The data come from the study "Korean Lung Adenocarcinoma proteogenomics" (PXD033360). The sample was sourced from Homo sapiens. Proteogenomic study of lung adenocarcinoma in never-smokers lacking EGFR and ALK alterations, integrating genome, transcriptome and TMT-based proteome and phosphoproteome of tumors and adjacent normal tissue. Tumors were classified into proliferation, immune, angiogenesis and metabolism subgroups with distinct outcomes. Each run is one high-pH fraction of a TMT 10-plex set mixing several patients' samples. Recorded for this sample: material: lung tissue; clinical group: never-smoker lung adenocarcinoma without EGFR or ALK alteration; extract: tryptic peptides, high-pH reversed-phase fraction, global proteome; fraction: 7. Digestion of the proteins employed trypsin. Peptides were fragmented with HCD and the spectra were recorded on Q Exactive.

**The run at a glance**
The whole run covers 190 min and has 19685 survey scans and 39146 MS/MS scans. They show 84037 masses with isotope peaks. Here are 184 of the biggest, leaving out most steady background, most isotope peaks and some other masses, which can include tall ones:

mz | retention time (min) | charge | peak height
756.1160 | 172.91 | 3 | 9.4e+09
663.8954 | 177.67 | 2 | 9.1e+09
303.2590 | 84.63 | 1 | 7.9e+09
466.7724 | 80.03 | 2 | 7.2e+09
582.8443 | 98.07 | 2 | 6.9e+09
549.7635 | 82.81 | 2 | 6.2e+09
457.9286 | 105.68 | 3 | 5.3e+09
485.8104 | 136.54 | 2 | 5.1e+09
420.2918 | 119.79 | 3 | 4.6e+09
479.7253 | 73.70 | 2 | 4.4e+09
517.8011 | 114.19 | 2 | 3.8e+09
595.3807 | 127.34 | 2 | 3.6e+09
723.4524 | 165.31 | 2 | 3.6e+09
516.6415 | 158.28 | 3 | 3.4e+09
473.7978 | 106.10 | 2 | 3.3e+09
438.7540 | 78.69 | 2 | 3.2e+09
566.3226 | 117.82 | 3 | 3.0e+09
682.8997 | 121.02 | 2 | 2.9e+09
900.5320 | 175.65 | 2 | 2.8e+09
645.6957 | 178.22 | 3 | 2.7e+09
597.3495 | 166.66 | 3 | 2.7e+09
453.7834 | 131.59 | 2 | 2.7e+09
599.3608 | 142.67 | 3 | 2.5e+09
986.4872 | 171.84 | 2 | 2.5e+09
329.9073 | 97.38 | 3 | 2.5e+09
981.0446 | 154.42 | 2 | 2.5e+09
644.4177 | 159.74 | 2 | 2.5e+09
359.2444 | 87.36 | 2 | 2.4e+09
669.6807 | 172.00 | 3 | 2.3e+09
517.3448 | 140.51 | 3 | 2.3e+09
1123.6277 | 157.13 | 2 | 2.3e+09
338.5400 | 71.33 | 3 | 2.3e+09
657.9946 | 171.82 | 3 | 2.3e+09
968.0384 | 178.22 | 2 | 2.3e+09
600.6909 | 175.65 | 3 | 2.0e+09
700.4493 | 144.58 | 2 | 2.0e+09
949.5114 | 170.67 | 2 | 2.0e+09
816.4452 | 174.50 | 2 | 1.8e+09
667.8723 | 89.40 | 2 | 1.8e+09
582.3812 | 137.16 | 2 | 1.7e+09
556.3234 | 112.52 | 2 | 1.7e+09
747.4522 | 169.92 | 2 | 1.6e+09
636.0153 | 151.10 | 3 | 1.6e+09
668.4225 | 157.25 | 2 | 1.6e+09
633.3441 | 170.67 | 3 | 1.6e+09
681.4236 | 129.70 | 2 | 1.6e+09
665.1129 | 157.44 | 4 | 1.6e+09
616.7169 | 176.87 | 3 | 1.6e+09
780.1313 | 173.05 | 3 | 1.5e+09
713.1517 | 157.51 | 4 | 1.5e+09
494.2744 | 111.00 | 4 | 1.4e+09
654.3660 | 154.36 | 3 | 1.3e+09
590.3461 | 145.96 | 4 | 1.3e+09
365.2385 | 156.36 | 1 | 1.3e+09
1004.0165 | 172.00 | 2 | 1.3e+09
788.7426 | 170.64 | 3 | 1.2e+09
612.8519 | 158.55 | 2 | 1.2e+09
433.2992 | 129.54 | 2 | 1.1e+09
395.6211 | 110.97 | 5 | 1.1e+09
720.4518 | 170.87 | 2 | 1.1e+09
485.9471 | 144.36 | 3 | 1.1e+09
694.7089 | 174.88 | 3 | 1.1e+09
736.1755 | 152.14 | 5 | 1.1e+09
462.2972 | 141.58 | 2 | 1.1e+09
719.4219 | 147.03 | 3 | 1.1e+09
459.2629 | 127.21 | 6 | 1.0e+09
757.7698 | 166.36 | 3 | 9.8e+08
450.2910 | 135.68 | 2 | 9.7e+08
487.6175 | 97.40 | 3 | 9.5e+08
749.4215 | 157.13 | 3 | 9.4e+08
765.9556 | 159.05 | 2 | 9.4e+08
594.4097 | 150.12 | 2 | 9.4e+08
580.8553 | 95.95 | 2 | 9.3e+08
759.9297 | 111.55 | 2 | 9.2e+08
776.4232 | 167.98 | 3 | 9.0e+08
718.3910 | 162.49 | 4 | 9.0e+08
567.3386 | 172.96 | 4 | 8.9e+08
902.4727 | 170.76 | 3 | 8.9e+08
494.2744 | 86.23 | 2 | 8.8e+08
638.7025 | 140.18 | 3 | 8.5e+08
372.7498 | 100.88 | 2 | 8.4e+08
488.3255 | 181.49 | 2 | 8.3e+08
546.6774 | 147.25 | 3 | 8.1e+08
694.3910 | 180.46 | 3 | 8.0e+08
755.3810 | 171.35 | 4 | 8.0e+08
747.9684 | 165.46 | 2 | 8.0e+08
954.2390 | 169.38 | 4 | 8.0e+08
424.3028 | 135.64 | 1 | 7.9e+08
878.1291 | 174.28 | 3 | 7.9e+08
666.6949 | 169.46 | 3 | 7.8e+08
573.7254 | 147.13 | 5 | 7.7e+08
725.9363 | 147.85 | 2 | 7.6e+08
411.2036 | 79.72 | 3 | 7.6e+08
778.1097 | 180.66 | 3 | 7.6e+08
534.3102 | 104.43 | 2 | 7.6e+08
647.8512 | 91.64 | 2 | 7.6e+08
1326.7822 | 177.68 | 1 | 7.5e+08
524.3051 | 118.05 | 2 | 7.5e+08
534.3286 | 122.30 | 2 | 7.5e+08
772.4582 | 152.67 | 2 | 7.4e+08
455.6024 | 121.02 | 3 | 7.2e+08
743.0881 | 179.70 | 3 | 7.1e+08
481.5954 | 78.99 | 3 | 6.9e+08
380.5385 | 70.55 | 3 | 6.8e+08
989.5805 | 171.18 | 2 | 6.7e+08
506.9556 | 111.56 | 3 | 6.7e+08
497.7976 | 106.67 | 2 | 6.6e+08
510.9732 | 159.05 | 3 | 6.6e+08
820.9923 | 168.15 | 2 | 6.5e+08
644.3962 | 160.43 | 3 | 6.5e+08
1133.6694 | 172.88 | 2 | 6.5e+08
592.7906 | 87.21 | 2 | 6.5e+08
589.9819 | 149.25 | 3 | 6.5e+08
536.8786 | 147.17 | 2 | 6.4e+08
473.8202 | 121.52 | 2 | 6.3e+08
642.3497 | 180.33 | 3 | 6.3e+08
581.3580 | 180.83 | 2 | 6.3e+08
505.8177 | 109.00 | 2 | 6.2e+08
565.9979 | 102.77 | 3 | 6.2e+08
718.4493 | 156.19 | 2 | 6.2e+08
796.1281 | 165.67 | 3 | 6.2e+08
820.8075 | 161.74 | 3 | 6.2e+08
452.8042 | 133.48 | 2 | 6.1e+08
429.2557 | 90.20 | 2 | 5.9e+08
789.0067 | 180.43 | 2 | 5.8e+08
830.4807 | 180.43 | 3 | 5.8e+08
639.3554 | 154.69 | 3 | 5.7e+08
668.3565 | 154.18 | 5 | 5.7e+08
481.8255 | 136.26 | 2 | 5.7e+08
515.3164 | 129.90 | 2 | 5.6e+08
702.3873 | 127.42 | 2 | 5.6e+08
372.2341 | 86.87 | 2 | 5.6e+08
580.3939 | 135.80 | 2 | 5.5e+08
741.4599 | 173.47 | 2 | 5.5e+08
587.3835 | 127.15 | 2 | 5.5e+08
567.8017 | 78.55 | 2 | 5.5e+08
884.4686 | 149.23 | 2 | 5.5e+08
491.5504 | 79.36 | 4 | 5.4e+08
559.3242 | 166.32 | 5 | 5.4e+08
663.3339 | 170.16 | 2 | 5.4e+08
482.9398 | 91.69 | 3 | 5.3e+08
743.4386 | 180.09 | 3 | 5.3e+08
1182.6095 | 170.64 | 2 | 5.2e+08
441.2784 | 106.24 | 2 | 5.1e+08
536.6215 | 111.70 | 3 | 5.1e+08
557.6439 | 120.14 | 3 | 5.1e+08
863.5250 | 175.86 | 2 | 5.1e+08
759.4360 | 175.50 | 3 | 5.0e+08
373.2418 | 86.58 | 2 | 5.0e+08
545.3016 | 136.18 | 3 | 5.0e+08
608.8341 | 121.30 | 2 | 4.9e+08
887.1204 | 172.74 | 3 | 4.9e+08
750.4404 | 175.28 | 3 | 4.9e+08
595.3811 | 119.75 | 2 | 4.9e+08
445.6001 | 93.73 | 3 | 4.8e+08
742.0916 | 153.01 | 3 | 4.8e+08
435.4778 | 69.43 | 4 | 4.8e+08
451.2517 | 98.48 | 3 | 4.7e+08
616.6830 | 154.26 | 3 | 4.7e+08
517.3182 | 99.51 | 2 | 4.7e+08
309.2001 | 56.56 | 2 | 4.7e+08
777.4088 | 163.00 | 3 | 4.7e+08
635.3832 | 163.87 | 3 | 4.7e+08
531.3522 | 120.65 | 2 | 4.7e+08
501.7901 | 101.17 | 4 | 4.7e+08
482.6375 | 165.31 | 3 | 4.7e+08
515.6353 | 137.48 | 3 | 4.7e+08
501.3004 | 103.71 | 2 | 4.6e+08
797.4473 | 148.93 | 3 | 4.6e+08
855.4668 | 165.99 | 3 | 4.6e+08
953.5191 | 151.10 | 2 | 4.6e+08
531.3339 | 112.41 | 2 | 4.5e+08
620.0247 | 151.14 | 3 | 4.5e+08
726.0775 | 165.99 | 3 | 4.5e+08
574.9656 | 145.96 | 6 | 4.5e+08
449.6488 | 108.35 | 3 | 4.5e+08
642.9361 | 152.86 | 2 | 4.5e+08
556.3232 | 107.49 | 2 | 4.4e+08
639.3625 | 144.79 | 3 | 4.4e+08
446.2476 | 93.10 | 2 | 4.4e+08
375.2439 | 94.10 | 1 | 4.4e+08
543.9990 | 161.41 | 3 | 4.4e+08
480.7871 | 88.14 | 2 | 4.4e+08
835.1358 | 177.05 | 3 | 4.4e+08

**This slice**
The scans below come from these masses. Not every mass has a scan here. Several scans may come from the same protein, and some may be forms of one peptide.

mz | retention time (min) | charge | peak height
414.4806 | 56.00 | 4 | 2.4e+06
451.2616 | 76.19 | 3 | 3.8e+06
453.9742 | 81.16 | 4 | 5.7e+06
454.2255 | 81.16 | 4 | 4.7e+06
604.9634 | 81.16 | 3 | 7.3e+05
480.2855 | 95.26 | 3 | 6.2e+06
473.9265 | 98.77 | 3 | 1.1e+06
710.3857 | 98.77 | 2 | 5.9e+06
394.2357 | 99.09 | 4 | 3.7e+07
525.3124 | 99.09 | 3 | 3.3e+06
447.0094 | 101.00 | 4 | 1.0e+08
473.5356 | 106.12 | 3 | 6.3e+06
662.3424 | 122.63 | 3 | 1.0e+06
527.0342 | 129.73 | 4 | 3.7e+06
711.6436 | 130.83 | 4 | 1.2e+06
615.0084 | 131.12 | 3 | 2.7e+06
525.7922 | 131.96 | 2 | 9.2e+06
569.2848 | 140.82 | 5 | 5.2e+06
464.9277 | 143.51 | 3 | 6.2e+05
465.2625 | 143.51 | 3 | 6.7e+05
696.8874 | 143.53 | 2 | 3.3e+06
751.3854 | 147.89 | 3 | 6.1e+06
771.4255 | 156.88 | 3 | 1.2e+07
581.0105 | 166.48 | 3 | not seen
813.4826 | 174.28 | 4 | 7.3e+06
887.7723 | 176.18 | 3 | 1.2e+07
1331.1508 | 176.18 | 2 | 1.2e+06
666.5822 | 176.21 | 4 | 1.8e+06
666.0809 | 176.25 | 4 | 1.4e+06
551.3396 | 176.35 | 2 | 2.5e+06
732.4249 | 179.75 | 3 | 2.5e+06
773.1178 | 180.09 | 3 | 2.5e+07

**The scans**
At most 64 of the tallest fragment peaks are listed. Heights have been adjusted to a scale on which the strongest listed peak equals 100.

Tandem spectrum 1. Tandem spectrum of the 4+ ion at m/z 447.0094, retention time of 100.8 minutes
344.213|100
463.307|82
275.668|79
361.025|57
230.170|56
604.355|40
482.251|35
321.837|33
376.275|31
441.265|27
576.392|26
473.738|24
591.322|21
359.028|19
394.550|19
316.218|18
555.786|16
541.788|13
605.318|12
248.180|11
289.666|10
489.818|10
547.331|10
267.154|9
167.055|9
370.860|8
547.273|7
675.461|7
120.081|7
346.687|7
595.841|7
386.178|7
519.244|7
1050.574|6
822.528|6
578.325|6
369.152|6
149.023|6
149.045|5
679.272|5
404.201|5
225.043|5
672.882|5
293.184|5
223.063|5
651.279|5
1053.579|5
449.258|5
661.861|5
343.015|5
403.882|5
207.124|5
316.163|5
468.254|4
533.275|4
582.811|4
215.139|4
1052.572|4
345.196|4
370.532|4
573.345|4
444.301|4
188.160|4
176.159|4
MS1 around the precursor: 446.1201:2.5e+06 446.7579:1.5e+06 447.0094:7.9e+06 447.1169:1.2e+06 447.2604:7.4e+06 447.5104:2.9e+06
Identified fragments:
376.28: y1 +K[+229.1629]
463.31: y2 +S
576.39: y3 +L
675.46: y4 +V
822.53: y5 +F
489.82: y6²⁺ +R
547.33: y7²⁺ +D
604.36: y8²⁺ +N
672.88: y9²⁺ +H
344.21: b1 +[+229.1629]-N
441.27: b2 +P
578.33: b3 +H
289.67: b3²⁺
346.69: b4²⁺ +N
404.20: b5²⁺ +D
482.25: b6²⁺ +R
321.84: b6³⁺
555.79: b7²⁺ +F
370.86: b7³⁺
605.32: b8²⁺ +V
403.88: b8³⁺
661.86: b9²⁺ +L
595.84: y8-NH3²⁺
473.74: b6-NH3²⁺
547.27: b7-NH3²⁺
316.22: a1
386.18: NDR internal
120.08: imm. F
230.17: whole tag
Ranked matches:
  [+229.1629]-NPHNDRFVLSK[+229.1629] (confidence 0.99)
From: Transketolase (TKT, P29401)

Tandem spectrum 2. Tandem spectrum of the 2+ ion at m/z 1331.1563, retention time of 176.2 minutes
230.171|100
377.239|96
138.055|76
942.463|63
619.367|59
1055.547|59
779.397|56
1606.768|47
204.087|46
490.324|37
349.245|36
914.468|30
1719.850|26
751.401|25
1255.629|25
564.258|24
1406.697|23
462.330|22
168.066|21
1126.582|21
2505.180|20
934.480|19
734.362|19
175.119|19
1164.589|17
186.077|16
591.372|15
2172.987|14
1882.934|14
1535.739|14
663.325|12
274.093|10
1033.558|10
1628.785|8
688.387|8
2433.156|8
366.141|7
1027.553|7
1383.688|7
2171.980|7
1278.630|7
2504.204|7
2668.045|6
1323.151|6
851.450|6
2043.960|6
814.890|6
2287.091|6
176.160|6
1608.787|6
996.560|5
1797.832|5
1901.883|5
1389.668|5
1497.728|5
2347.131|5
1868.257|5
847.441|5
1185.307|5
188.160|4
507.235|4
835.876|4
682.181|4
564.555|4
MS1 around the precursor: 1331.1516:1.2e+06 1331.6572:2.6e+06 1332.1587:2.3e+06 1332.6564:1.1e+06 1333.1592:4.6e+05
Identified fragments:
175.12: y1 +R
507.24: y4 +C[+57.0215]AT
564.26: y5 +G
663.33: y6 +V
734.36: y7 +A
847.44: y8 +I
934.48: y9 +S
1033.56: y10 +V
1164.59: y11 +M
1278.63: y12 +N
1406.70: y13 +Q
1535.74: y14 +E
1606.77: y15 +A
1719.85: y16 +I
1882.93: y17 +Y
2171.98: y19 +EC[+57.0215]
377.24: b1 +[+229.1629]-F
490.32: b2 +I
619.37: b3 +E
779.40: b4 +C[+57.0215]
942.46: b5 +Y
1055.55: b6 +I
1126.58: b7 +A
1255.63: b8 +E
1383.69: b9 +Q
1497.73: b10 +N
1628.79: b11 +M
1389.67: y13-NH3
1797.83: b13-NH3
349.25: a1
462.33: a2
591.37: a3
751.40: a4
914.47: a5
1027.55: a6
230.17: whole tag
2172.99: y19 M+1
Ranked matches:
  [+229.1629]-FIEC[+57.0215]YIAEQNMVSIAVGC[+57.0215]ATR (confidence 0.99)
From: Transketolase (TKT, P29401)

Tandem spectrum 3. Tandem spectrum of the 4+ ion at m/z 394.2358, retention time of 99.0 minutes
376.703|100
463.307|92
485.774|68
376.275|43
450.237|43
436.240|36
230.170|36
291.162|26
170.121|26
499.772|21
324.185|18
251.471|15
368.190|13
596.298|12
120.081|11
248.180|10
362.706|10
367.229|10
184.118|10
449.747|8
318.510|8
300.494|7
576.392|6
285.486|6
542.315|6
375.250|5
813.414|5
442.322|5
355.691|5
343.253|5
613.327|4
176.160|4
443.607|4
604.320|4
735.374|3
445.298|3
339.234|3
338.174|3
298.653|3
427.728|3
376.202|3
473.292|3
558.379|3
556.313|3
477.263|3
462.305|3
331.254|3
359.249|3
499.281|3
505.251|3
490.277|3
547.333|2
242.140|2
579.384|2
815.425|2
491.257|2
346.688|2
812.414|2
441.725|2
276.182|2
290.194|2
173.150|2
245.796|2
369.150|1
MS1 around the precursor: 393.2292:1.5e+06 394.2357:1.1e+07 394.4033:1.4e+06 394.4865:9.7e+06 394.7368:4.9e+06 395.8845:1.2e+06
Against scan 1, the neutral mass is about 211.09 Da lighter. Shared peaks include scan 1's y1, y2, y3 and y7²⁺. Moved by the same mass, divided by the ion's charge: scan 1's b3 to 367.23 (b1 here), b3²⁺ to 184.12 (b1²⁺ here), b5²⁺ to 298.65 (b3²⁺ here), b6²⁺ to 376.70 (b4²⁺ here), b6³⁺ to 251.47 (b4³⁺ here).
Identified fragments:
376.28: y1 +K[+229.1629]
463.31: y2 +S
576.39: y3 +L
547.33: y7²⁺
367.23: b1 +[+229.1629]-H
184.12: b1²⁺
596.30: b3 +ND
298.65: b3²⁺
376.70: b4²⁺ +R
251.47: b4³⁺
450.24: b5²⁺ +F
300.49: b5³⁺
499.77: b6²⁺ +V
556.31: b7²⁺ +L
359.25: y1-NH3
445.30: y2-H2O
558.38: y3-H2O
735.37: b4-NH3
368.19: b4-NH3²⁺
441.73: b5-NH3²⁺
491.26: b6-NH3²⁺
339.23: a1
120.08: imm. F
230.17: whole tag
Ranked matches:
  [+229.1629]-HNDRFVLSK[+229.1629] (confidence 0.99)
From: Transketolase (TKT, P29401)

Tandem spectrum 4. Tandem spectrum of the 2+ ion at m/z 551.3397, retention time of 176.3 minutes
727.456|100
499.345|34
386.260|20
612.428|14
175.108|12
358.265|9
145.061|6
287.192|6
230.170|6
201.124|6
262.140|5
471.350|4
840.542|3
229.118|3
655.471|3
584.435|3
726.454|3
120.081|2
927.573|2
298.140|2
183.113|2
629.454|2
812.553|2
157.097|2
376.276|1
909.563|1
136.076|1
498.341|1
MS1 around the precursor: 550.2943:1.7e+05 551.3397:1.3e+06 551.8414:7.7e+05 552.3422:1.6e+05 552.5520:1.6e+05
Identified fragments:
175.11: y2 +GV
262.14: y3 +S
287.19: b1 +[+229.1629]-G
386.26: b2 +V
499.35: b3 +L
612.43: b4 +L
727.46: b5 +D
840.54: b6 +I
927.57: b7 +S
157.10: y2-H2O
909.56: b7-H2O
358.27: a2
471.35: a3
584.44: a4
145.06: SG internal
183.11: IS-H2O internal
201.12: IS internal
229.12: LD internal
230.17: whole tag
Ranked matches:
  [+229.1629]-GVLLDISGV (confidence 0.99)
From: Phospholysine phosphohistidine inorganic pyrophosphate phosphatase (LHPP, Q9H008)

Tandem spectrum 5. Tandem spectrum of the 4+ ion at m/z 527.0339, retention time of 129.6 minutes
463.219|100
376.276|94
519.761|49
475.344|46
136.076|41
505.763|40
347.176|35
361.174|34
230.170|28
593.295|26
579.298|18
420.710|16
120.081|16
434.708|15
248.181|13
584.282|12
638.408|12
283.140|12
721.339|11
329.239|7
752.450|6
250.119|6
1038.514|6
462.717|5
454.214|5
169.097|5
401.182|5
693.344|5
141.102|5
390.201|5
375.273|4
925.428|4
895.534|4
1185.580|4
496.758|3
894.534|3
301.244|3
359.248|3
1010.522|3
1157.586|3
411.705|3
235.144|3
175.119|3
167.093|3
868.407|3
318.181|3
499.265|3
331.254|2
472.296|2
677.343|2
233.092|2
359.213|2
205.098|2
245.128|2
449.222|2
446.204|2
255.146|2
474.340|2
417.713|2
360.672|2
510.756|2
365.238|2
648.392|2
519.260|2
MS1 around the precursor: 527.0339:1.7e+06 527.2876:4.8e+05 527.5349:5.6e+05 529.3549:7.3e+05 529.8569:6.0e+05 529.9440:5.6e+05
Identified fragments:
376.28: y1 +K[+229.1629]
475.34: y2 +V
638.41: y3 +Y
752.45: y4 +N
390.20: b1 +[+229.1629]-C[+57.0215]
584.28: b3 +HG
721.34: b4 +H
361.17: b4²⁺
868.41: b5 +F
434.71: b5²⁺
925.43: b6 +G
463.22: b6²⁺
1038.51: b7 +L
519.76: b7²⁺
1185.58: b8 +F
593.30: b8²⁺
677.34: b10²⁺ +PA
359.25: y1-NH3
454.21: b6-H2O²⁺
510.76: b7-H2O²⁺
499.27: a2
693.34: a4
1010.52: a7
1157.59: a8
141.10: PA-CO internal
169.10: PA internal
205.10: FG internal
245.13: FP internal
283.14: PAN internal
318.18: FGL internal
446.20: PANY internal
120.08: imm. F
136.08: imm. Y
230.17: whole tag
Ranked matches:
  [+229.1629]-C[+57.0215]HGHFGLFPANYVK[+229.1629] (confidence 0.99)
From: Hematopoietic lineage cell-specific protein (HCLS1, P14317)

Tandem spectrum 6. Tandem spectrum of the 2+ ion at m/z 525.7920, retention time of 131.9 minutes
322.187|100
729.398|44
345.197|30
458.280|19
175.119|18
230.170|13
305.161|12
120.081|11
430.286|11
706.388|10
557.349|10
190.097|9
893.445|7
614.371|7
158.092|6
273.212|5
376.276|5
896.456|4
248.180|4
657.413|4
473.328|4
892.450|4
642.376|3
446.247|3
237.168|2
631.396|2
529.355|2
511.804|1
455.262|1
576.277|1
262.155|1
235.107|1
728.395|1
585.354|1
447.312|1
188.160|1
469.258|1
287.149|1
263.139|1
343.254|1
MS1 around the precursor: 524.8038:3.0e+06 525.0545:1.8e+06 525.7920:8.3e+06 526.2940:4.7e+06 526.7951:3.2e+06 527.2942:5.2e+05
Identified fragments:
175.12: y1 +R
322.19: y2 +F
706.39: y6
345.20: b1 +[+229.1629]-D
458.28: b2 +I
557.35: b3 +V
614.37: b4 +G
729.40: b5 +D
158.09: y1-NH3
305.16: y2-NH3
576.28: y5-NH3
430.29: a2
529.36: a3
120.08: imm. F
230.17: whole tag
Ranked matches:
  [+229.1629]-DIVGDFR (confidence 0.99)
From: Mitochondrial enolase superfamily member 1 (ENOSF1, Q7L5Y1)

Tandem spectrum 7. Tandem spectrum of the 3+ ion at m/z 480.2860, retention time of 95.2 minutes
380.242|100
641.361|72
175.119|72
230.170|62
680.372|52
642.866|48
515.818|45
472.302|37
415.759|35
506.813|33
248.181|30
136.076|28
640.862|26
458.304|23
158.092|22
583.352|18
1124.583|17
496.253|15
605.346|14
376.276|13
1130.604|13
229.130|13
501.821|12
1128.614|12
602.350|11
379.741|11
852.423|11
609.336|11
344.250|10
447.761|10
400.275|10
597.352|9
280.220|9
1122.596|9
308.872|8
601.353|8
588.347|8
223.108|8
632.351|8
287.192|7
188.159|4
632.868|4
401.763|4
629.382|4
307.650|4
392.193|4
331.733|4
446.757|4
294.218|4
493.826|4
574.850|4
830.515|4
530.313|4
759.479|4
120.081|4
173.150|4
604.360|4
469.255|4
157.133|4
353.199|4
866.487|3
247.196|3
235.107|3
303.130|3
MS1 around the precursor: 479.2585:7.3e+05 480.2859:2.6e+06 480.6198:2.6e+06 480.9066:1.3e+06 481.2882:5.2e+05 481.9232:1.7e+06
Identified fragments:
175.12: y1 +R
496.25: y4 +SYA
609.34: y5 +I
680.37: y6 +A
852.42: y8 +GD
294.22: b1²⁺ +[+229.1629]-K[+229.1629]
759.48: b3 +GD
380.24: b3²⁺
830.52: b4 +A
415.76: b4²⁺
472.30: b5²⁺ +I
515.82: b6²⁺ +S
597.35: b7²⁺ +Y
632.87: b8²⁺ +A
158.09: y1-NH3
229.13: y2-NH3
392.19: y3-NH3
506.81: b6-H2O²⁺
588.35: b7-H2O²⁺
235.11: YA internal
136.08: imm. Y
230.17: whole tag
Ranked matches:
  [+229.1629]-K[+229.1629]GDAISYAR (confidence 0.99)
From: Calcium channel flower homolog (CACFD1, Q9UGQ2)

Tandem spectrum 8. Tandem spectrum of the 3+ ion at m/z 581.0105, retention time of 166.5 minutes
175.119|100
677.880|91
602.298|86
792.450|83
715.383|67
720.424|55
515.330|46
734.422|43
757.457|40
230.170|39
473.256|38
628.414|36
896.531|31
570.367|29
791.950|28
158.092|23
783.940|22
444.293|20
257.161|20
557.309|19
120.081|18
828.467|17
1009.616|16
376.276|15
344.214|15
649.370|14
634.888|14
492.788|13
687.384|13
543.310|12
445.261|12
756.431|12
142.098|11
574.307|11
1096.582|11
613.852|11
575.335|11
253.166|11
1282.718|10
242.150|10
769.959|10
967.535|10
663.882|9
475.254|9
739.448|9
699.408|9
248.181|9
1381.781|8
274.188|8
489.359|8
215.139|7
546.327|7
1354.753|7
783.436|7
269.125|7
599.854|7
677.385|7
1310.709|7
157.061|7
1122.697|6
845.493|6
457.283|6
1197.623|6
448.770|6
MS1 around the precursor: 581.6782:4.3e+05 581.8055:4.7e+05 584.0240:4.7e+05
Identified fragments:
175.12: y1 +R
274.19: y2 +V
444.29: y4 +GL
515.33: y5 +A
628.41: y6 +I
757.46: y7 +E
457.28: y8²⁺ +R
570.37: y10²⁺ +LI
634.89: y11²⁺ +E
699.41: y12²⁺ +E
344.21: b1 +[+229.1629]-N
473.26: b2 +E
602.30: b3 +E
715.38: b4 +L
828.47: b5 +I
492.79: b6²⁺ +R
557.31: b7²⁺ +E
613.85: b8²⁺ +I
649.37: b9²⁺ +A
1354.75: b10 +G
677.88: b10²⁺
734.42: b11²⁺ +L
158.09: y1-NH3
257.16: y2-NH3
739.45: y7-H2O
896.53: y8-NH3
448.77: y8-NH3²⁺
1009.62: y9-NH3
1122.70: y10-NH3
967.54: b6-NH3
1096.58: b7-NH3
445.26: a2
574.31: a3
687.38: a4
575.34: precursor-NH3³⁺
242.15: IAG internal
230.17: whole tag
Ranked matches:
  [+229.1629]-NEELIREIAGLVR (confidence 0.99)
From: Lysophospholipase D GDPD3 (GDPD3, Q7L5L3)

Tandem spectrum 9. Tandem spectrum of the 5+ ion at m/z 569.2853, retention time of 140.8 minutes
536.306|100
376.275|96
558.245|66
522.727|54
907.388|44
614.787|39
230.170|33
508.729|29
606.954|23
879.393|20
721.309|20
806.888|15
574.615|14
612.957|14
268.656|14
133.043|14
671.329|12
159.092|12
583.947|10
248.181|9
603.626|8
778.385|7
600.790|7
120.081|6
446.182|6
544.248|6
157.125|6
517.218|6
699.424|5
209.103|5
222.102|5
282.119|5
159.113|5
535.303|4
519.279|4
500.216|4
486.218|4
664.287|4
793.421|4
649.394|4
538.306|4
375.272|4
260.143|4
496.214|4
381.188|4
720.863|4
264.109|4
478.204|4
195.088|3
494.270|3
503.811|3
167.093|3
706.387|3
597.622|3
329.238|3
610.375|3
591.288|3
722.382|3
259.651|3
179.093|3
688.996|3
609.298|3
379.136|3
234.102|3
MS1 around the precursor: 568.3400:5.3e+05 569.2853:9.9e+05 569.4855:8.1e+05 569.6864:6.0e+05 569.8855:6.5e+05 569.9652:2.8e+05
Identified fragments:
376.28: y1 +K[+229.1629]
536.31: y2 +C[+57.0215]
268.66: y2²⁺
649.39: y3 +L
446.18: b3 +RC[+57.0215]E
517.22: b4 +A
664.29: b5 +F
721.31: b6 +G
907.39: b7 +W
522.73: b8²⁺ +H
558.25: b9²⁺ +A
614.79: b10²⁺ +I
671.33: b11²⁺ +I
720.86: b12²⁺ +V
806.89: b14²⁺ +DG
583.95: b15³⁺ +H
612.96: b16³⁺ +S
689.00: b18³⁺ +VE
519.28: y2-NH3
260.14: y2-NH3²⁺
879.39: a7
167.09: GH-CO internal
195.09: GH internal
209.10: HA internal
264.11: GHS-H2O internal
282.12: GHS internal
381.19: GHSV internal
120.08: imm. F
133.04: imm. C(cam)
159.09: imm. W
230.17: whole tag
Ranked matches:
  RC[+57.0215]EAFGWHAIIVDGHSVEELC[+57.0215]K[+229.1629] (confidence 0.99)
From: Transketolase (TKT, P29401)

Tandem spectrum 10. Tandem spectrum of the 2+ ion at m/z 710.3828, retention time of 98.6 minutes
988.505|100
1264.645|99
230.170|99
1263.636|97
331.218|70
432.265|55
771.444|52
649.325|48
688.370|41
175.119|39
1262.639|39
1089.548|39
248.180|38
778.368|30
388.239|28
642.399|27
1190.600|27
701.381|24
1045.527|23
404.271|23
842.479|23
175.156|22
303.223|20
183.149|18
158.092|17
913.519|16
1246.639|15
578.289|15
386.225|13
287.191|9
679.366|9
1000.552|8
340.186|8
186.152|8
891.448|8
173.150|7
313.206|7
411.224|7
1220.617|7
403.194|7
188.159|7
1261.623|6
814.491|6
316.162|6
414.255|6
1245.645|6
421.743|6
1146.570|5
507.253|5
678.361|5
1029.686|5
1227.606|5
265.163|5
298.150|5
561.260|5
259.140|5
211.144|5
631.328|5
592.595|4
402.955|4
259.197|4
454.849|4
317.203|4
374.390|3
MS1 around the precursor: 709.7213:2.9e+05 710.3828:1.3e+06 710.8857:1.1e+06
Identified fragments:
175.12: y1 +R
507.25: y5
578.29: y6 +A
649.33: y7 +A
778.37: y8 +E
891.45: y9 +I
988.51: y10 +P
1089.55: y11 +T
331.22: b1 +[+229.1629]-T
432.27: b2 +T
642.40: b4 +PI
771.44: b5 +E
842.48: b6 +A
913.52: b7 +A
1000.55: b8 +S
1245.65: b11 +SGT
158.09: y1-NH3
259.14: y2-NH3
316.16: y3-NH3
403.19: y4-NH3
561.26: y6-NH3
414.26: b2-H2O
303.22: a1
404.27: a2
814.49: a6
701.38: precursor-H2O²⁺
183.15: PI-CO internal
211.14: PI internal
340.19: PIE internal
411.22: PIEA internal
230.17: whole tag
Ranked matches:
  [+229.1629]-TTPIEAASSGTR (confidence 0.99)
From: Hematopoietic lineage cell-specific protein (HCLS1, P14317)

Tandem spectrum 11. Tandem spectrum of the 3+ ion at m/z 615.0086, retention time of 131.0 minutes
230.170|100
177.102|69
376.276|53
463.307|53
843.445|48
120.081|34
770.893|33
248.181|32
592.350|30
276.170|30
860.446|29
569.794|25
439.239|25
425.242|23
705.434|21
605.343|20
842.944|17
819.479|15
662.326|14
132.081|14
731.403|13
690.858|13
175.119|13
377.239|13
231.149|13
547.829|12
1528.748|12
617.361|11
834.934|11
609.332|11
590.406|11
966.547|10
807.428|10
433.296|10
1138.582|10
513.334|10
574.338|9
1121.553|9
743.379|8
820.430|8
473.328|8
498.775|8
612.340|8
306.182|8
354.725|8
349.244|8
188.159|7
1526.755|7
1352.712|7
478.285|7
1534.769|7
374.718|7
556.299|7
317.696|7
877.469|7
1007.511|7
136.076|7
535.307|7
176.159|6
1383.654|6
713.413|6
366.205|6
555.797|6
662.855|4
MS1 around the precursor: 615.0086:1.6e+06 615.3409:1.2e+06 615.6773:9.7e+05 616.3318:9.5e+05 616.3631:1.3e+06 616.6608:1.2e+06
Identified fragments:
376.28: y1 +K[+229.1629]
463.31: y2 +S
592.35: y3 +E
705.43: y4 +L
819.48: y5 +N
966.55: y6 +F
377.24: b1 +[+229.1629]-F
478.29: b2 +T
317.70: b3²⁺ +R
374.72: b4²⁺ +N
877.47: b5 +E
439.24: b5²⁺
1138.58: b7 +FN
569.79: b7²⁺
690.86: b9²⁺ +LE
574.34: y3-H2O
617.36: b3-NH3
731.40: b4-NH3
366.21: b4-NH3²⁺
860.45: b5-NH3
1007.51: b6-NH3
1121.55: b7-NH3
349.24: a1
609.33: precursor-NH3³⁺
120.08: imm. F
230.17: whole tag
Ranked matches:
  [+229.1629]-FTRNEFNLESK[+229.1629] (confidence 0.99)
From: Ras-related protein Rab-11B (RAB11B, Q15907) (or a close relative)

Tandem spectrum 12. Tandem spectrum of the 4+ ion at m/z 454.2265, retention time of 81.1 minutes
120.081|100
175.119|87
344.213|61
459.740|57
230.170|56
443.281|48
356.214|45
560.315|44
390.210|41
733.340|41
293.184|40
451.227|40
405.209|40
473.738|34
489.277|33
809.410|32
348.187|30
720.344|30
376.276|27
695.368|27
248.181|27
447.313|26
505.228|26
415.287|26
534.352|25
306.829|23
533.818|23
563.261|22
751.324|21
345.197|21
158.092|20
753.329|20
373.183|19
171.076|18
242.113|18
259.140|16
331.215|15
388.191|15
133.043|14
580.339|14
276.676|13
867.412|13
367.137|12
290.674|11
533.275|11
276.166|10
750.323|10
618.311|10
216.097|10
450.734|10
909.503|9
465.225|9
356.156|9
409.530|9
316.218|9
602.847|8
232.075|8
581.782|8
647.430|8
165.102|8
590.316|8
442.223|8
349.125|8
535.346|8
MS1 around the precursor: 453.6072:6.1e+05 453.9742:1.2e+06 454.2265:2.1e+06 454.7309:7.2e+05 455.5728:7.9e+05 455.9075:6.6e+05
Identified fragments:
175.12: y1 +R
276.17: y2 +T
390.21: y3 +N
489.28: y4 +V
560.32: y5 +A
720.34: y6 +C[+57.0215]
867.41: y7 +F
344.21: b1 +[+229.1629]-N
443.28: b2 +V
580.34: b3 +H
290.67: b3²⁺
695.37: b4 +D
348.19: b4²⁺
809.41: b5 +N
405.21: b5²⁺
473.74: b6²⁺ +H
158.09: y1-NH3
259.14: y2-NH3
373.18: y3-NH3
465.23: b6-NH3²⁺
316.22: a1
415.29: a2
216.10: NT internal
232.08: C[+57.0215]A internal
367.14: HDN internal
120.08: imm. F
133.04: imm. C(cam)
230.17: whole tag
Ranked matches:
  [+229.1629]-NVHDNHFC[+57.0215]AVNTR as its M+1 isotope (confidence 0.99)
From: Coronin-2B (CORO2B, Q9UQ03)

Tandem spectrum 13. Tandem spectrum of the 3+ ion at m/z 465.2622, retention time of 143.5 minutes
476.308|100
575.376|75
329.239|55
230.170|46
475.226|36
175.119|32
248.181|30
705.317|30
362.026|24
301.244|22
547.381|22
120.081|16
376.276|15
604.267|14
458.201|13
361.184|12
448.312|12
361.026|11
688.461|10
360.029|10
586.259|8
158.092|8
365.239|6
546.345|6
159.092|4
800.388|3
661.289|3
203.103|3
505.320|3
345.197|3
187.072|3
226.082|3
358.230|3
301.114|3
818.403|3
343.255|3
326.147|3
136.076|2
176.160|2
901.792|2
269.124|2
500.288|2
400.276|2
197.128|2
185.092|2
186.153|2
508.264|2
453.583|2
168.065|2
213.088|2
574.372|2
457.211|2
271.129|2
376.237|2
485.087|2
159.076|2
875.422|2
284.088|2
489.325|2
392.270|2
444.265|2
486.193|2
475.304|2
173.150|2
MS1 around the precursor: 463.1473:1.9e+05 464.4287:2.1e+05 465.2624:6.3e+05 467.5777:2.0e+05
Identified fragments:
175.12: y1 +R
361.18: y3 +GE
475.23: y4 +N
604.27: y5 +E
705.32: y6 +T
818.40: y7 +L
329.24: b1 +[+229.1629]-V
476.31: b2 +F
575.38: b3 +V
688.46: b4 +L
158.09: y1-NH3
458.20: y4-NH3
586.26: y5-H2O
800.39: y7-H2O
301.24: a1
448.31: a2
547.38: a3
159.08: GE-CO internal
187.07: GE internal
301.11: ENG internal
120.08: imm. F
230.17: whole tag
Ranked matches:
  [+229.1629]-VFVLTENGER as its M+1 isotope (confidence 0.99)
From: Calmin (CLMN, Q96JQ2)

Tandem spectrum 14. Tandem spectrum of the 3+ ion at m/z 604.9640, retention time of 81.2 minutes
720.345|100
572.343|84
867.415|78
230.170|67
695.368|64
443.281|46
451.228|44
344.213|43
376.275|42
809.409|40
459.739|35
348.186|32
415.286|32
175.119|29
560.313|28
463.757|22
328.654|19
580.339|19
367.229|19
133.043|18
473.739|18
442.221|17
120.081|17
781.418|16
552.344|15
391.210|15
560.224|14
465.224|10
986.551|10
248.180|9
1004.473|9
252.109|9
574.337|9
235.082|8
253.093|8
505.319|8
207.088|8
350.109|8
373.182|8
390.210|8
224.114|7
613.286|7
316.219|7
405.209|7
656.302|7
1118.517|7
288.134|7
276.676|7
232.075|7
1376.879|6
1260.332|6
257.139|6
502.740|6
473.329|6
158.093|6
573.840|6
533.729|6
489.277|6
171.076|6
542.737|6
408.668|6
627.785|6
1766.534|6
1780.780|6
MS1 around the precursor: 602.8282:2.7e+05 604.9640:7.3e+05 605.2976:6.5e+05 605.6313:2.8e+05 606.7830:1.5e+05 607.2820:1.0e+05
Identified fragments:
175.12: y1 +R
390.21: y3 +NT
489.28: y4 +V
560.31: y5 +A
720.35: y6 +C[+57.0215]
867.42: y7 +F
1004.47: y8 +H
502.74: y8²⁺
1118.52: y9 +N
344.21: b1 +[+229.1629]-N
443.28: b2 +V
580.34: b3 +H
695.37: b4 +D
348.19: b4²⁺
809.41: b5 +N
405.21: b5²⁺
473.74: b6²⁺ +H
158.09: y1-NH3
373.18: y3-NH3
465.22: b6-NH3²⁺
316.22: a1
415.29: a2
552.34: a3
781.42: a5
224.11: NH-CO internal
232.08: C[+57.0215]A internal
252.11: NH internal
253.09: HD internal
120.08: imm. F
133.04: imm. C(cam)
230.17: whole tag
Ranked matches:
  [+229.1629]-NVHDNHFC[+57.0215]AVNTR (confidence 0.99)
From: Coronin-2B (CORO2B, Q9UQ03)

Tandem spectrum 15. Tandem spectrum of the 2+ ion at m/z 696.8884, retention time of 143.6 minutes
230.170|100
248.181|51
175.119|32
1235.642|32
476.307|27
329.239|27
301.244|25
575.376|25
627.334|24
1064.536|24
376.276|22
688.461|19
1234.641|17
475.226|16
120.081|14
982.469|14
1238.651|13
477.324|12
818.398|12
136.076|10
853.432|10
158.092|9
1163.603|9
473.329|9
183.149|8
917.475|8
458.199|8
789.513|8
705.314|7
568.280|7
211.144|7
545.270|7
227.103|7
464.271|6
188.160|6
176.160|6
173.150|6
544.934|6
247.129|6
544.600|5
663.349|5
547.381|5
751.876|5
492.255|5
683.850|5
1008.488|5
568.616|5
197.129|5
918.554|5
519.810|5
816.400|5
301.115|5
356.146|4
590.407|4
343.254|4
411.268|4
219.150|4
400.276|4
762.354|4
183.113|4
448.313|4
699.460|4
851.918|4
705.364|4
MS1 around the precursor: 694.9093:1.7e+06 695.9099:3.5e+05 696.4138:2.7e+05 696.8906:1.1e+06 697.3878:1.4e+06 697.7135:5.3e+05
Identified fragments:
175.12: y1 +R
475.23: y4 +NGE
705.31: y6 +TE
818.40: y7 +L
917.48: y8 +V
1064.54: y9 +F
329.24: b1 +[+229.1629]-V
476.31: b2 +F
575.38: b3 +V
688.46: b4 +L
789.51: b5 +T
918.55: b6 +E
158.09: y1-NH3
458.20: y4-NH3
301.24: a1
448.31: a2
547.38: a3
301.12: ENG internal
120.08: imm. F
230.17: whole tag
Ranked matches:
  [+229.1629]-VFVLTENGER (confidence 0.99)
From: Calmin (CLMN, Q96JQ2)

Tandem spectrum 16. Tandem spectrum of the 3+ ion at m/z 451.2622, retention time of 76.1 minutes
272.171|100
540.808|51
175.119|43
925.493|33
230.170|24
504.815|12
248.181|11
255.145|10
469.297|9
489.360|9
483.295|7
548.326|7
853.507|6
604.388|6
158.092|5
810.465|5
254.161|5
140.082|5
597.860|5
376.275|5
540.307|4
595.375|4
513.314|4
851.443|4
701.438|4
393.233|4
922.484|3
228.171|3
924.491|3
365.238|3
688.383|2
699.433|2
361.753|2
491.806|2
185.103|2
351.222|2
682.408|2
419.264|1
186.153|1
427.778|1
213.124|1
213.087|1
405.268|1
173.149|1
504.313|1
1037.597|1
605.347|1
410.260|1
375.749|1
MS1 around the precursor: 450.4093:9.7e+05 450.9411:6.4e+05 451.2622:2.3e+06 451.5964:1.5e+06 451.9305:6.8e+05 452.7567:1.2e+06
Identified fragments:
175.12: y1 +R
272.17: y2 +P
393.23: b1 +[+229.1629]-Y
375.75: b2²⁺ +K[+229.1629]
419.26: b3²⁺ +S
483.30: b4²⁺ +Q
540.81: b5²⁺ +D
158.09: y1-NH3
254.16: y2-H2O
255.15: y2-NH3
410.26: b3-H2O²⁺
365.24: a1
213.09: DP internal
688.38: K[+229.1629]SQD internal
230.17: whole tag
Ranked matches:
  [+229.1629]-YK[+229.1629]SQDPR (confidence 0.90)
From: Transketolase (TKT, P29401)

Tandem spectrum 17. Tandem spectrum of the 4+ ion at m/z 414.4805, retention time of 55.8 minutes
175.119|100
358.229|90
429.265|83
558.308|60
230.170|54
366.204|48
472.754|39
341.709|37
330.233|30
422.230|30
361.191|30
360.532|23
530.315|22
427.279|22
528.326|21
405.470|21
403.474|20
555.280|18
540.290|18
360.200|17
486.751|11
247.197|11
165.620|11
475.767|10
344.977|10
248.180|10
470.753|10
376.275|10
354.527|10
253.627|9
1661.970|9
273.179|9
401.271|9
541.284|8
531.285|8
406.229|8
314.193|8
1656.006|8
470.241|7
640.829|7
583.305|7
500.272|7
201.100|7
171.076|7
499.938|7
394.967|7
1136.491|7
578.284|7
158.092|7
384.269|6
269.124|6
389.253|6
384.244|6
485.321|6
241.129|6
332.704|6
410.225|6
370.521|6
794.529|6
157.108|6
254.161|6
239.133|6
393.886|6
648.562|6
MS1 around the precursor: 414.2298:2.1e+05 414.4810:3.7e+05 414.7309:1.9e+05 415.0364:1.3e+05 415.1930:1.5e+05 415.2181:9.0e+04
Identified fragments:
175.12: y1 +R
273.18: y4²⁺ +TLR
341.71: y5²⁺ +H
406.23: y6²⁺ +E
366.20: y8³⁺ +ER
358.23: b1 +[+229.1629]-Q
429.27: b2 +A
558.31: b3 +E
422.23: b5²⁺ +ER
486.75: b6²⁺ +E
555.28: b7²⁺ +H
370.52: b7³⁺
157.11: y1-H2O
158.09: y1-NH3
314.19: y2-NH3
427.28: y3-NH3
528.33: y4-NH3
332.70: y5-H2O²⁺
475.77: y7-NH3²⁺
541.28: b3-NH3
330.23: a1
401.27: a2
530.32: a3
230.17: whole tag
Ranked matches:
  [+229.1629]-QAEEREHTLRR as its M+1 isotope (confidence 0.99)
From: TRIO and F-actin-binding protein (TRIOBP, Q9H2D6)

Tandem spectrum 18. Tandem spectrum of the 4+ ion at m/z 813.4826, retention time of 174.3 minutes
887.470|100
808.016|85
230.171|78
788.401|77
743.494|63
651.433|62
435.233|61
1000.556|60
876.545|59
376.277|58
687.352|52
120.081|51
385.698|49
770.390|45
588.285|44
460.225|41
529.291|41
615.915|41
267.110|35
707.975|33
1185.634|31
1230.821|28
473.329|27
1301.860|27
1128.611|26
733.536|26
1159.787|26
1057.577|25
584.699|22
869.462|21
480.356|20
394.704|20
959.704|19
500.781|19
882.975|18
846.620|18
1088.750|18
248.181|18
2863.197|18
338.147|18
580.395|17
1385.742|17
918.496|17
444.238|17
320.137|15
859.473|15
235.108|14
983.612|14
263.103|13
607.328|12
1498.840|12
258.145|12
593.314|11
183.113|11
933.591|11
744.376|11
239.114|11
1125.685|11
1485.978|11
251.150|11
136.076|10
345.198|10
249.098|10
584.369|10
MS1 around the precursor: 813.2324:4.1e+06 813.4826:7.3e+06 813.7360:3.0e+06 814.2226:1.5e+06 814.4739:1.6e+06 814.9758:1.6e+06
Identified fragments:
376.28: y1 +K[+229.1629]
733.54: y2 +K[+229.1629]
846.62: y3 +L
959.70: y4 +L
480.36: y4²⁺
1088.75: y5 +E
1159.79: y6 +A
580.40: y6²⁺
1230.82: y7 +A
615.92: y7²⁺
1301.86: y8 +A
651.43: y8²⁺
707.98: y9²⁺ +L
1485.98: y10 +A
743.49: y10²⁺
808.02: y11²⁺ +E
876.55: y12²⁺ +H
584.70: y12³⁺
983.61: y14²⁺ +TL
1125.69: y18²⁺
345.20: b1 +[+229.1629]-D
460.23: b2 +D
588.29: b3 +Q
687.35: b4 +V
788.40: b5 +T
887.47: b6 +V
1000.56: b7 +I
1057.58: b8 +G
1128.61: b9 +A
1185.63: b10 +G
1385.74: b12 +VT
1498.84: b13 +L
882.98: b15²⁺ +HE
918.50: b16²⁺ +A
770.39: b5-H2O
869.46: b6-H2O
859.47: a6
239.11: HE-CO internal
249.10: HE-H2O internal
251.15: LH internal
258.15: GVT internal
267.11: HE internal
320.14: HEA-H2O internal
338.15: HEA internal
230.17: whole tag
Ranked matches:
  [+229.1629]-DDQVTVIGAGVTLHEALAAAELLK[+229.1629]K[+229.1629] as its M+1 isotope (confidence 0.99)
From: Transketolase (TKT, P29401)

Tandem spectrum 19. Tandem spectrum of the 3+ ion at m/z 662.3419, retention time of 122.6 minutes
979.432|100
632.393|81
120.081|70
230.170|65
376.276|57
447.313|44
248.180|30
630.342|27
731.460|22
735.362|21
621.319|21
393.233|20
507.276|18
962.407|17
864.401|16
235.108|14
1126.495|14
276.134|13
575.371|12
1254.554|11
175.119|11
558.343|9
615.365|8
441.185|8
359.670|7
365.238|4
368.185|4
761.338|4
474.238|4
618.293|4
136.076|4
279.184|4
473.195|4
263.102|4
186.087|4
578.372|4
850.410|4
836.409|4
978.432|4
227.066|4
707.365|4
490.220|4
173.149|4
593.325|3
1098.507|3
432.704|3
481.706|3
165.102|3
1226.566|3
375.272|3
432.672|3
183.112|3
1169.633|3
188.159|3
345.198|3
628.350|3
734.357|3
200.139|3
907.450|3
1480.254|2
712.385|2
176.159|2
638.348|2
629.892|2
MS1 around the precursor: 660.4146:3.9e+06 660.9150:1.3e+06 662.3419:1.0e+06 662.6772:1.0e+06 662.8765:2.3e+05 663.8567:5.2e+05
Identified fragments:
376.28: y1 +K[+229.1629]
447.31: y2 +A
575.37: y3 +Q
632.39: y4 +G
731.46: y5 +V
393.23: b1 +[+229.1629]-Y
507.28: b2 +N
621.32: b3 +N
735.36: b4 +N
864.40: b5 +E
979.43: b6 +D
1126.50: b7 +F
1254.55: b8 +Q
558.34: y3-NH3
615.37: y4-NH3
962.41: b6-NH3
365.24: a1
593.33: a3
707.37: a4
836.41: a5
1098.51: a7
1226.57: a8
186.09: GQ internal
235.11: DF-CO internal
263.10: DF internal
276.13: FQ internal
120.08: imm. F
136.08: imm. Y
230.17: whole tag
Ranked matches:
  [+229.1629]-YNNNEDFQVGQAK[+229.1629] (confidence 0.99)
From: Transketolase (TKT, P29401)

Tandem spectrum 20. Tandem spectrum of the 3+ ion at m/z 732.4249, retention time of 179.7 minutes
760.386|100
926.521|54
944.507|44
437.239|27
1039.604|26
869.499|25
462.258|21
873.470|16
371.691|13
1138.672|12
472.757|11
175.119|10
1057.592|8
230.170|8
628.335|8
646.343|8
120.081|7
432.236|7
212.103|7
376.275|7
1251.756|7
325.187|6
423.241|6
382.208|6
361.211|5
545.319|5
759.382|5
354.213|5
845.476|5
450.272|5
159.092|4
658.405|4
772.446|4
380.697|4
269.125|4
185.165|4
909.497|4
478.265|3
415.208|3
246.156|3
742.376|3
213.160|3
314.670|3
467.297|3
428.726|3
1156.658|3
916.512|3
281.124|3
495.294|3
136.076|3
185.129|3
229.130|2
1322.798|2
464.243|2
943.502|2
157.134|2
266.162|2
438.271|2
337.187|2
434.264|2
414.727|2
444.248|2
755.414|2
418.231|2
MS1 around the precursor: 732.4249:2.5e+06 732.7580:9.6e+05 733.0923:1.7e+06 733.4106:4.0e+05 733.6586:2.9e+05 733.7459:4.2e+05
Identified fragments:
175.12: y1 +R
246.16: y2 +A
432.24: y3 +W
545.32: y4 +L
658.41: y5 +L
772.45: y6 +N
869.50: y7 +P
926.52: y8 +G
1039.60: y9 +L
1138.67: y10 +V
1251.76: y11 +I
1322.80: y12 +A
361.21: b1 +[+229.1629]-M
462.26: b2 +T
646.34: b4 +PS
760.39: b5 +N
873.47: b6 +I
944.51: b7 +A
1057.59: b8 +I
1156.66: b9 +V
229.13: y2-NH3
415.21: y3-NH3
755.41: y6-NH3
909.50: y8-NH3
444.25: b2-H2O
628.34: b4-H2O
742.38: b5-H2O
434.26: a2
845.48: a6
916.51: a7
157.13: IA-CO internal
185.13: IA internal
185.17: IV-CO internal
212.10: PN internal
213.16: IV internal
269.13: GPN internal
325.19: PNL internal
382.21: LGPN internal
438.27: PNLL internal
159.09: imm. W
230.17: whole tag
Ranked matches:
  [+229.1629]-MTPSNIAIVLGPNLLWAR (confidence 0.99)
From: Rho GTPase-activating protein 17 (ARHGAP17, Q68EM7)

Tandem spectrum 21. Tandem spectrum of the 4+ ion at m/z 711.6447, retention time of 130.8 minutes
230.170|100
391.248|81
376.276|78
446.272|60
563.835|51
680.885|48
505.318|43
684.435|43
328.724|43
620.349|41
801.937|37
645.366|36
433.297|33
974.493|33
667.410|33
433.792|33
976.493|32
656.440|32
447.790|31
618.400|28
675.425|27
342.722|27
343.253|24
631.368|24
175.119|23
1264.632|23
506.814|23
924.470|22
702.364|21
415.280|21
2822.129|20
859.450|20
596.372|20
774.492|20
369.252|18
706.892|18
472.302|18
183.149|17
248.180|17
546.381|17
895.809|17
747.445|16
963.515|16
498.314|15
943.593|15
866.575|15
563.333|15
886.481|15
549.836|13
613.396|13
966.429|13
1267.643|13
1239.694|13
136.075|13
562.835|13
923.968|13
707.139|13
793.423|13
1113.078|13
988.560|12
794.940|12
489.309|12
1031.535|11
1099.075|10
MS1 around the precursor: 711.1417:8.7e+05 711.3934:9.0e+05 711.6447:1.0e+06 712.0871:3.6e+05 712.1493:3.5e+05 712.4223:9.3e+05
Identified fragments:
376.28: y1 +K[+229.1629]
505.32: y2 +E
618.40: y3 +I
747.45: y4 +E
963.52: y6 +SE
801.94: y11²⁺
859.45: y12²⁺ +D
923.97: y13²⁺ +E
974.49: y14²⁺ +T
613.40: b4
684.44: b5 +A
342.72: b5²⁺
391.25: b6²⁺ +P
447.79: b7²⁺ +L
498.31: b8²⁺ +T
562.84: b9²⁺ +E
1239.69: b10 +D
620.35: b10²⁺
793.42: y11-NH3²⁺
596.37: b4-NH3
667.41: b5-NH3
489.31: b8-H2O²⁺
656.44: a5
706.89: precursor-NH3⁴⁺
230.17: whole tag
563.33: b9²⁺ M+1
563.84: b9²⁺ M+2
707.14: precursor-NH3⁴⁺ M+1
924.47: y13²⁺ M+1
Ranked matches:
  [+229.1629]-RGLGAPLTEDQQNRLSEEIEK[+229.1629] as its M+2 isotope (confidence 0.99)
From: TRIO and F-actin-binding protein (TRIOBP, Q9H2D6)

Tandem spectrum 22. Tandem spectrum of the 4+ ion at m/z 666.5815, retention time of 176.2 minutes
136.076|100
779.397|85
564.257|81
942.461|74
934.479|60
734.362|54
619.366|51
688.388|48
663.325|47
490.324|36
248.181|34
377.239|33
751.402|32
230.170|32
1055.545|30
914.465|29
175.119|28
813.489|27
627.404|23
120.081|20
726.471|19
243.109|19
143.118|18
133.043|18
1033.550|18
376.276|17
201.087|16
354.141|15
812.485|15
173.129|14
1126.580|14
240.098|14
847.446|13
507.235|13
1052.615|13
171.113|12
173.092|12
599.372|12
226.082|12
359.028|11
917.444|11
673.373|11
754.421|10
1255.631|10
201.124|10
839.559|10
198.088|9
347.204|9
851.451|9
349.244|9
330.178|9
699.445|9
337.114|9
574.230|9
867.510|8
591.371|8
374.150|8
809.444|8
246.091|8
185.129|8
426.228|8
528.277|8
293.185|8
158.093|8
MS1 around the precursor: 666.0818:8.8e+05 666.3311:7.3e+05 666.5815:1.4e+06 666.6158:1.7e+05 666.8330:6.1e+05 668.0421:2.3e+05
Identified fragments:
175.12: y1 +R
347.20: y3 +AT
507.24: y4 +C[+57.0215]
564.26: y5 +G
663.33: y6 +V
734.36: y7 +A
847.45: y8 +I
934.48: y9 +S
1033.55: y10 +V
377.24: b1 +[+229.1629]-F
490.32: b2 +I
619.37: b3 +E
779.40: b4 +C[+57.0215]
942.46: b5 +Y
1055.55: b6 +I
1126.58: b7 +A
1255.63: b8 +E
158.09: y1-NH3
330.18: y3-NH3
917.44: y9-NH3
349.24: a1
591.37: a3
751.40: a4
914.47: a5
143.12: AV-CO internal
171.11: AV internal
173.09: AT internal
173.13: SI-CO internal
185.13: IA internal
201.09: AE internal
201.12: SI internal
243.11: QN internal
246.09: NM internal
374.15: QNM internal
120.08: imm. F
133.04: imm. C(cam)
136.08: imm. Y
230.17: whole tag
Ranked matches:
  [+229.1629]-FIEC[+57.0215]YIAEQNMVSIAVGC[+57.0215]ATR as its M+2 isotope (confidence 0.95)
From: Transketolase (TKT, P29401)

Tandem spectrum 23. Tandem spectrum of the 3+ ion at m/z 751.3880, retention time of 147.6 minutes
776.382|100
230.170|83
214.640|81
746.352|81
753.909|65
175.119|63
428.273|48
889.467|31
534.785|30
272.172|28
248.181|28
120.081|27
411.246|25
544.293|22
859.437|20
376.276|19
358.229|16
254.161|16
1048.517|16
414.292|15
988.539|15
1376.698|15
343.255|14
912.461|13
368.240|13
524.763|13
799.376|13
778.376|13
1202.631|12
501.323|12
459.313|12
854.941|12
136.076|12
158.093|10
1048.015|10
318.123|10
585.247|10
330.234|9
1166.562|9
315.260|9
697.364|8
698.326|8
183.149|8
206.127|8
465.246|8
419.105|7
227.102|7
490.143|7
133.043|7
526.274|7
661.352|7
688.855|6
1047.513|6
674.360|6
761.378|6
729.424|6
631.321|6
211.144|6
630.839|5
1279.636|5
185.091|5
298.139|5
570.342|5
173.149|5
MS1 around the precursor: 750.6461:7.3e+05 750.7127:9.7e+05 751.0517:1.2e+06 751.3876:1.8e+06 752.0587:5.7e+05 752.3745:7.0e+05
Identified fragments:
175.12: y1 +R
585.25: y4 +SYC[+57.0215]
698.33: y5 +I
799.38: y6 +T
912.46: y7 +L
534.79: y8²⁺ +R
697.36: y11²⁺ +PLD
753.91: y12²⁺ +I
854.94: y14²⁺ +SD
358.23: b1 +[+229.1629]-Q
544.29: b3 +AD
631.32: b4 +S
746.35: b5 +D
859.44: b6 +I
158.09: y1-NH3
318.12: y2-NH3
1166.56: y9-NH3
1279.64: y10-NH3
1376.70: y11-NH3
688.86: y11-NH3²⁺
330.23: a1
133.04: imm. C(cam)
136.08: imm. Y
230.17: whole tag
Ranked matches:
  [+229.1629]-QADSDIPLDRLTISYC[+57.0215]R (confidence 0.99)
From: Large ribosomal subunit protein mL62 (MRPL58, Q14197)

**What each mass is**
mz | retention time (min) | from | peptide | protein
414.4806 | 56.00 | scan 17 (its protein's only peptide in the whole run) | [+229.1629]-QAEEREHTLRR as its M+1 isotope | TRIOBP (rests on one peptide)
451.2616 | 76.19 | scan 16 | [+229.1629]-YK[+229.1629]SQDPR | TKT
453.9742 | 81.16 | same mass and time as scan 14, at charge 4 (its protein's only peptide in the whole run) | [+229.1629]-NVHDNHFC[+57.0215]AVNTR | CORO2B (rests on one peptide)
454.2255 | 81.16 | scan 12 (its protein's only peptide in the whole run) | [+229.1629]-NVHDNHFC[+57.0215]AVNTR as its M+1 isotope | CORO2B (rests on one peptide)
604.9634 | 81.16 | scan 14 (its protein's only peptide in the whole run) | [+229.1629]-NVHDNHFC[+57.0215]AVNTR | CORO2B (rests on one peptide)
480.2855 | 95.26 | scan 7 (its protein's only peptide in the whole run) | [+229.1629]-K[+229.1629]GDAISYAR | CACFD1 (rests on one peptide)
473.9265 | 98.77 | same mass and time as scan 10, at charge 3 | [+229.1629]-TTPIEAASSGTR | HCLS1
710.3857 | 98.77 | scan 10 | [+229.1629]-TTPIEAASSGTR | HCLS1
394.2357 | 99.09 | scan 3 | [+229.1629]-HNDRFVLSK[+229.1629] | TKT
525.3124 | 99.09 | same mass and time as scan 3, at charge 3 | [+229.1629]-HNDRFVLSK[+229.1629] | TKT
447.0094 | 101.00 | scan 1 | [+229.1629]-NPHNDRFVLSK[+229.1629] | TKT
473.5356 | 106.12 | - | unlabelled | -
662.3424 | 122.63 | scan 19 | [+229.1629]-YNNNEDFQVGQAK[+229.1629] | TKT
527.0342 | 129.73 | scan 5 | [+229.1629]-C[+57.0215]HGHFGLFPANYVK[+229.1629] | HCLS1
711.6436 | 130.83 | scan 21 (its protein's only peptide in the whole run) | [+229.1629]-RGLGAPLTEDQQNRLSEEIEK[+229.1629] as its M+2 isotope | TRIOBP (rests on one peptide)
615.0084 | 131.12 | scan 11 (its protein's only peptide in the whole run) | [+229.1629]-FTRNEFNLESK[+229.1629] | RAB11B (or a close relative) (rests on one peptide)
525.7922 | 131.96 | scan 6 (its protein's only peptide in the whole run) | [+229.1629]-DIVGDFR | ENOSF1 (rests on one peptide)
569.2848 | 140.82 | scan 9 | RC[+57.0215]EAFGWHAIIVDGHSVEELC[+57.0215]K[+229.1629] | TKT
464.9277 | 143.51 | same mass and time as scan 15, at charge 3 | [+229.1629]-VFVLTENGER | CLMN
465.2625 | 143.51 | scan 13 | [+229.1629]-VFVLTENGER as its M+1 isotope | CLMN
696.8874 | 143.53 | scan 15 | [+229.1629]-VFVLTENGER | CLMN
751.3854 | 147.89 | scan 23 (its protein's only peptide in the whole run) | [+229.1629]-QADSDIPLDRLTISYC[+57.0215]R | MRPL58 (rests on one peptide)
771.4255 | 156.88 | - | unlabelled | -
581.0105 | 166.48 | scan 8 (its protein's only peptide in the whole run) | [+229.1629]-NEELIREIAGLVR | GDPD3 (rests on one peptide)
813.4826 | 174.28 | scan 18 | [+229.1629]-DDQVTVIGAGVTLHEALAAAELLK[+229.1629]K[+229.1629] as its M+1 isotope | TKT
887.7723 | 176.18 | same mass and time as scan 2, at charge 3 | [+229.1629]-FIEC[+57.0215]YIAEQNMVSIAVGC[+57.0215]ATR | TKT
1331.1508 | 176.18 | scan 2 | [+229.1629]-FIEC[+57.0215]YIAEQNMVSIAVGC[+57.0215]ATR | TKT
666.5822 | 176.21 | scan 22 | [+229.1629]-FIEC[+57.0215]YIAEQNMVSIAVGC[+57.0215]ATR as its M+2 isotope | TKT
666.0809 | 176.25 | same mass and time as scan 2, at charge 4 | [+229.1629]-FIEC[+57.0215]YIAEQNMVSIAVGC[+57.0215]ATR | TKT
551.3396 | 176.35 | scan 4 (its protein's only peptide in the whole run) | [+229.1629]-GVLLDISGV | LHPP (rests on one peptide)
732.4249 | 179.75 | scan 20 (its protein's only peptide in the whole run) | [+229.1629]-MTPSNIAIVLGPNLLWAR | ARHGAP17 (rests on one peptide)
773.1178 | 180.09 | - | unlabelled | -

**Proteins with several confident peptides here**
- Scans 1, 2, 3, 9, 16, 18, 19 and 22: 7 peptides of Transketolase (TKT, P29401). These scans cover residues 58-75, 205-226, 359-379, 481-493 and 500-524 of its 623 residues.
- Scans 5 and 10: 2 peptides of Hematopoietic lineage cell-specific protein (HCLS1, P14317). These scans cover residues 225-236 and 470-483 of its 486 residues.
- Scans 17 and 21: 2 peptides of TRIO and F-actin-binding protein (TRIOBP, Q9H2D6). These scans cover residues 2008-2028 and 2222-2232 of its 2365 residues.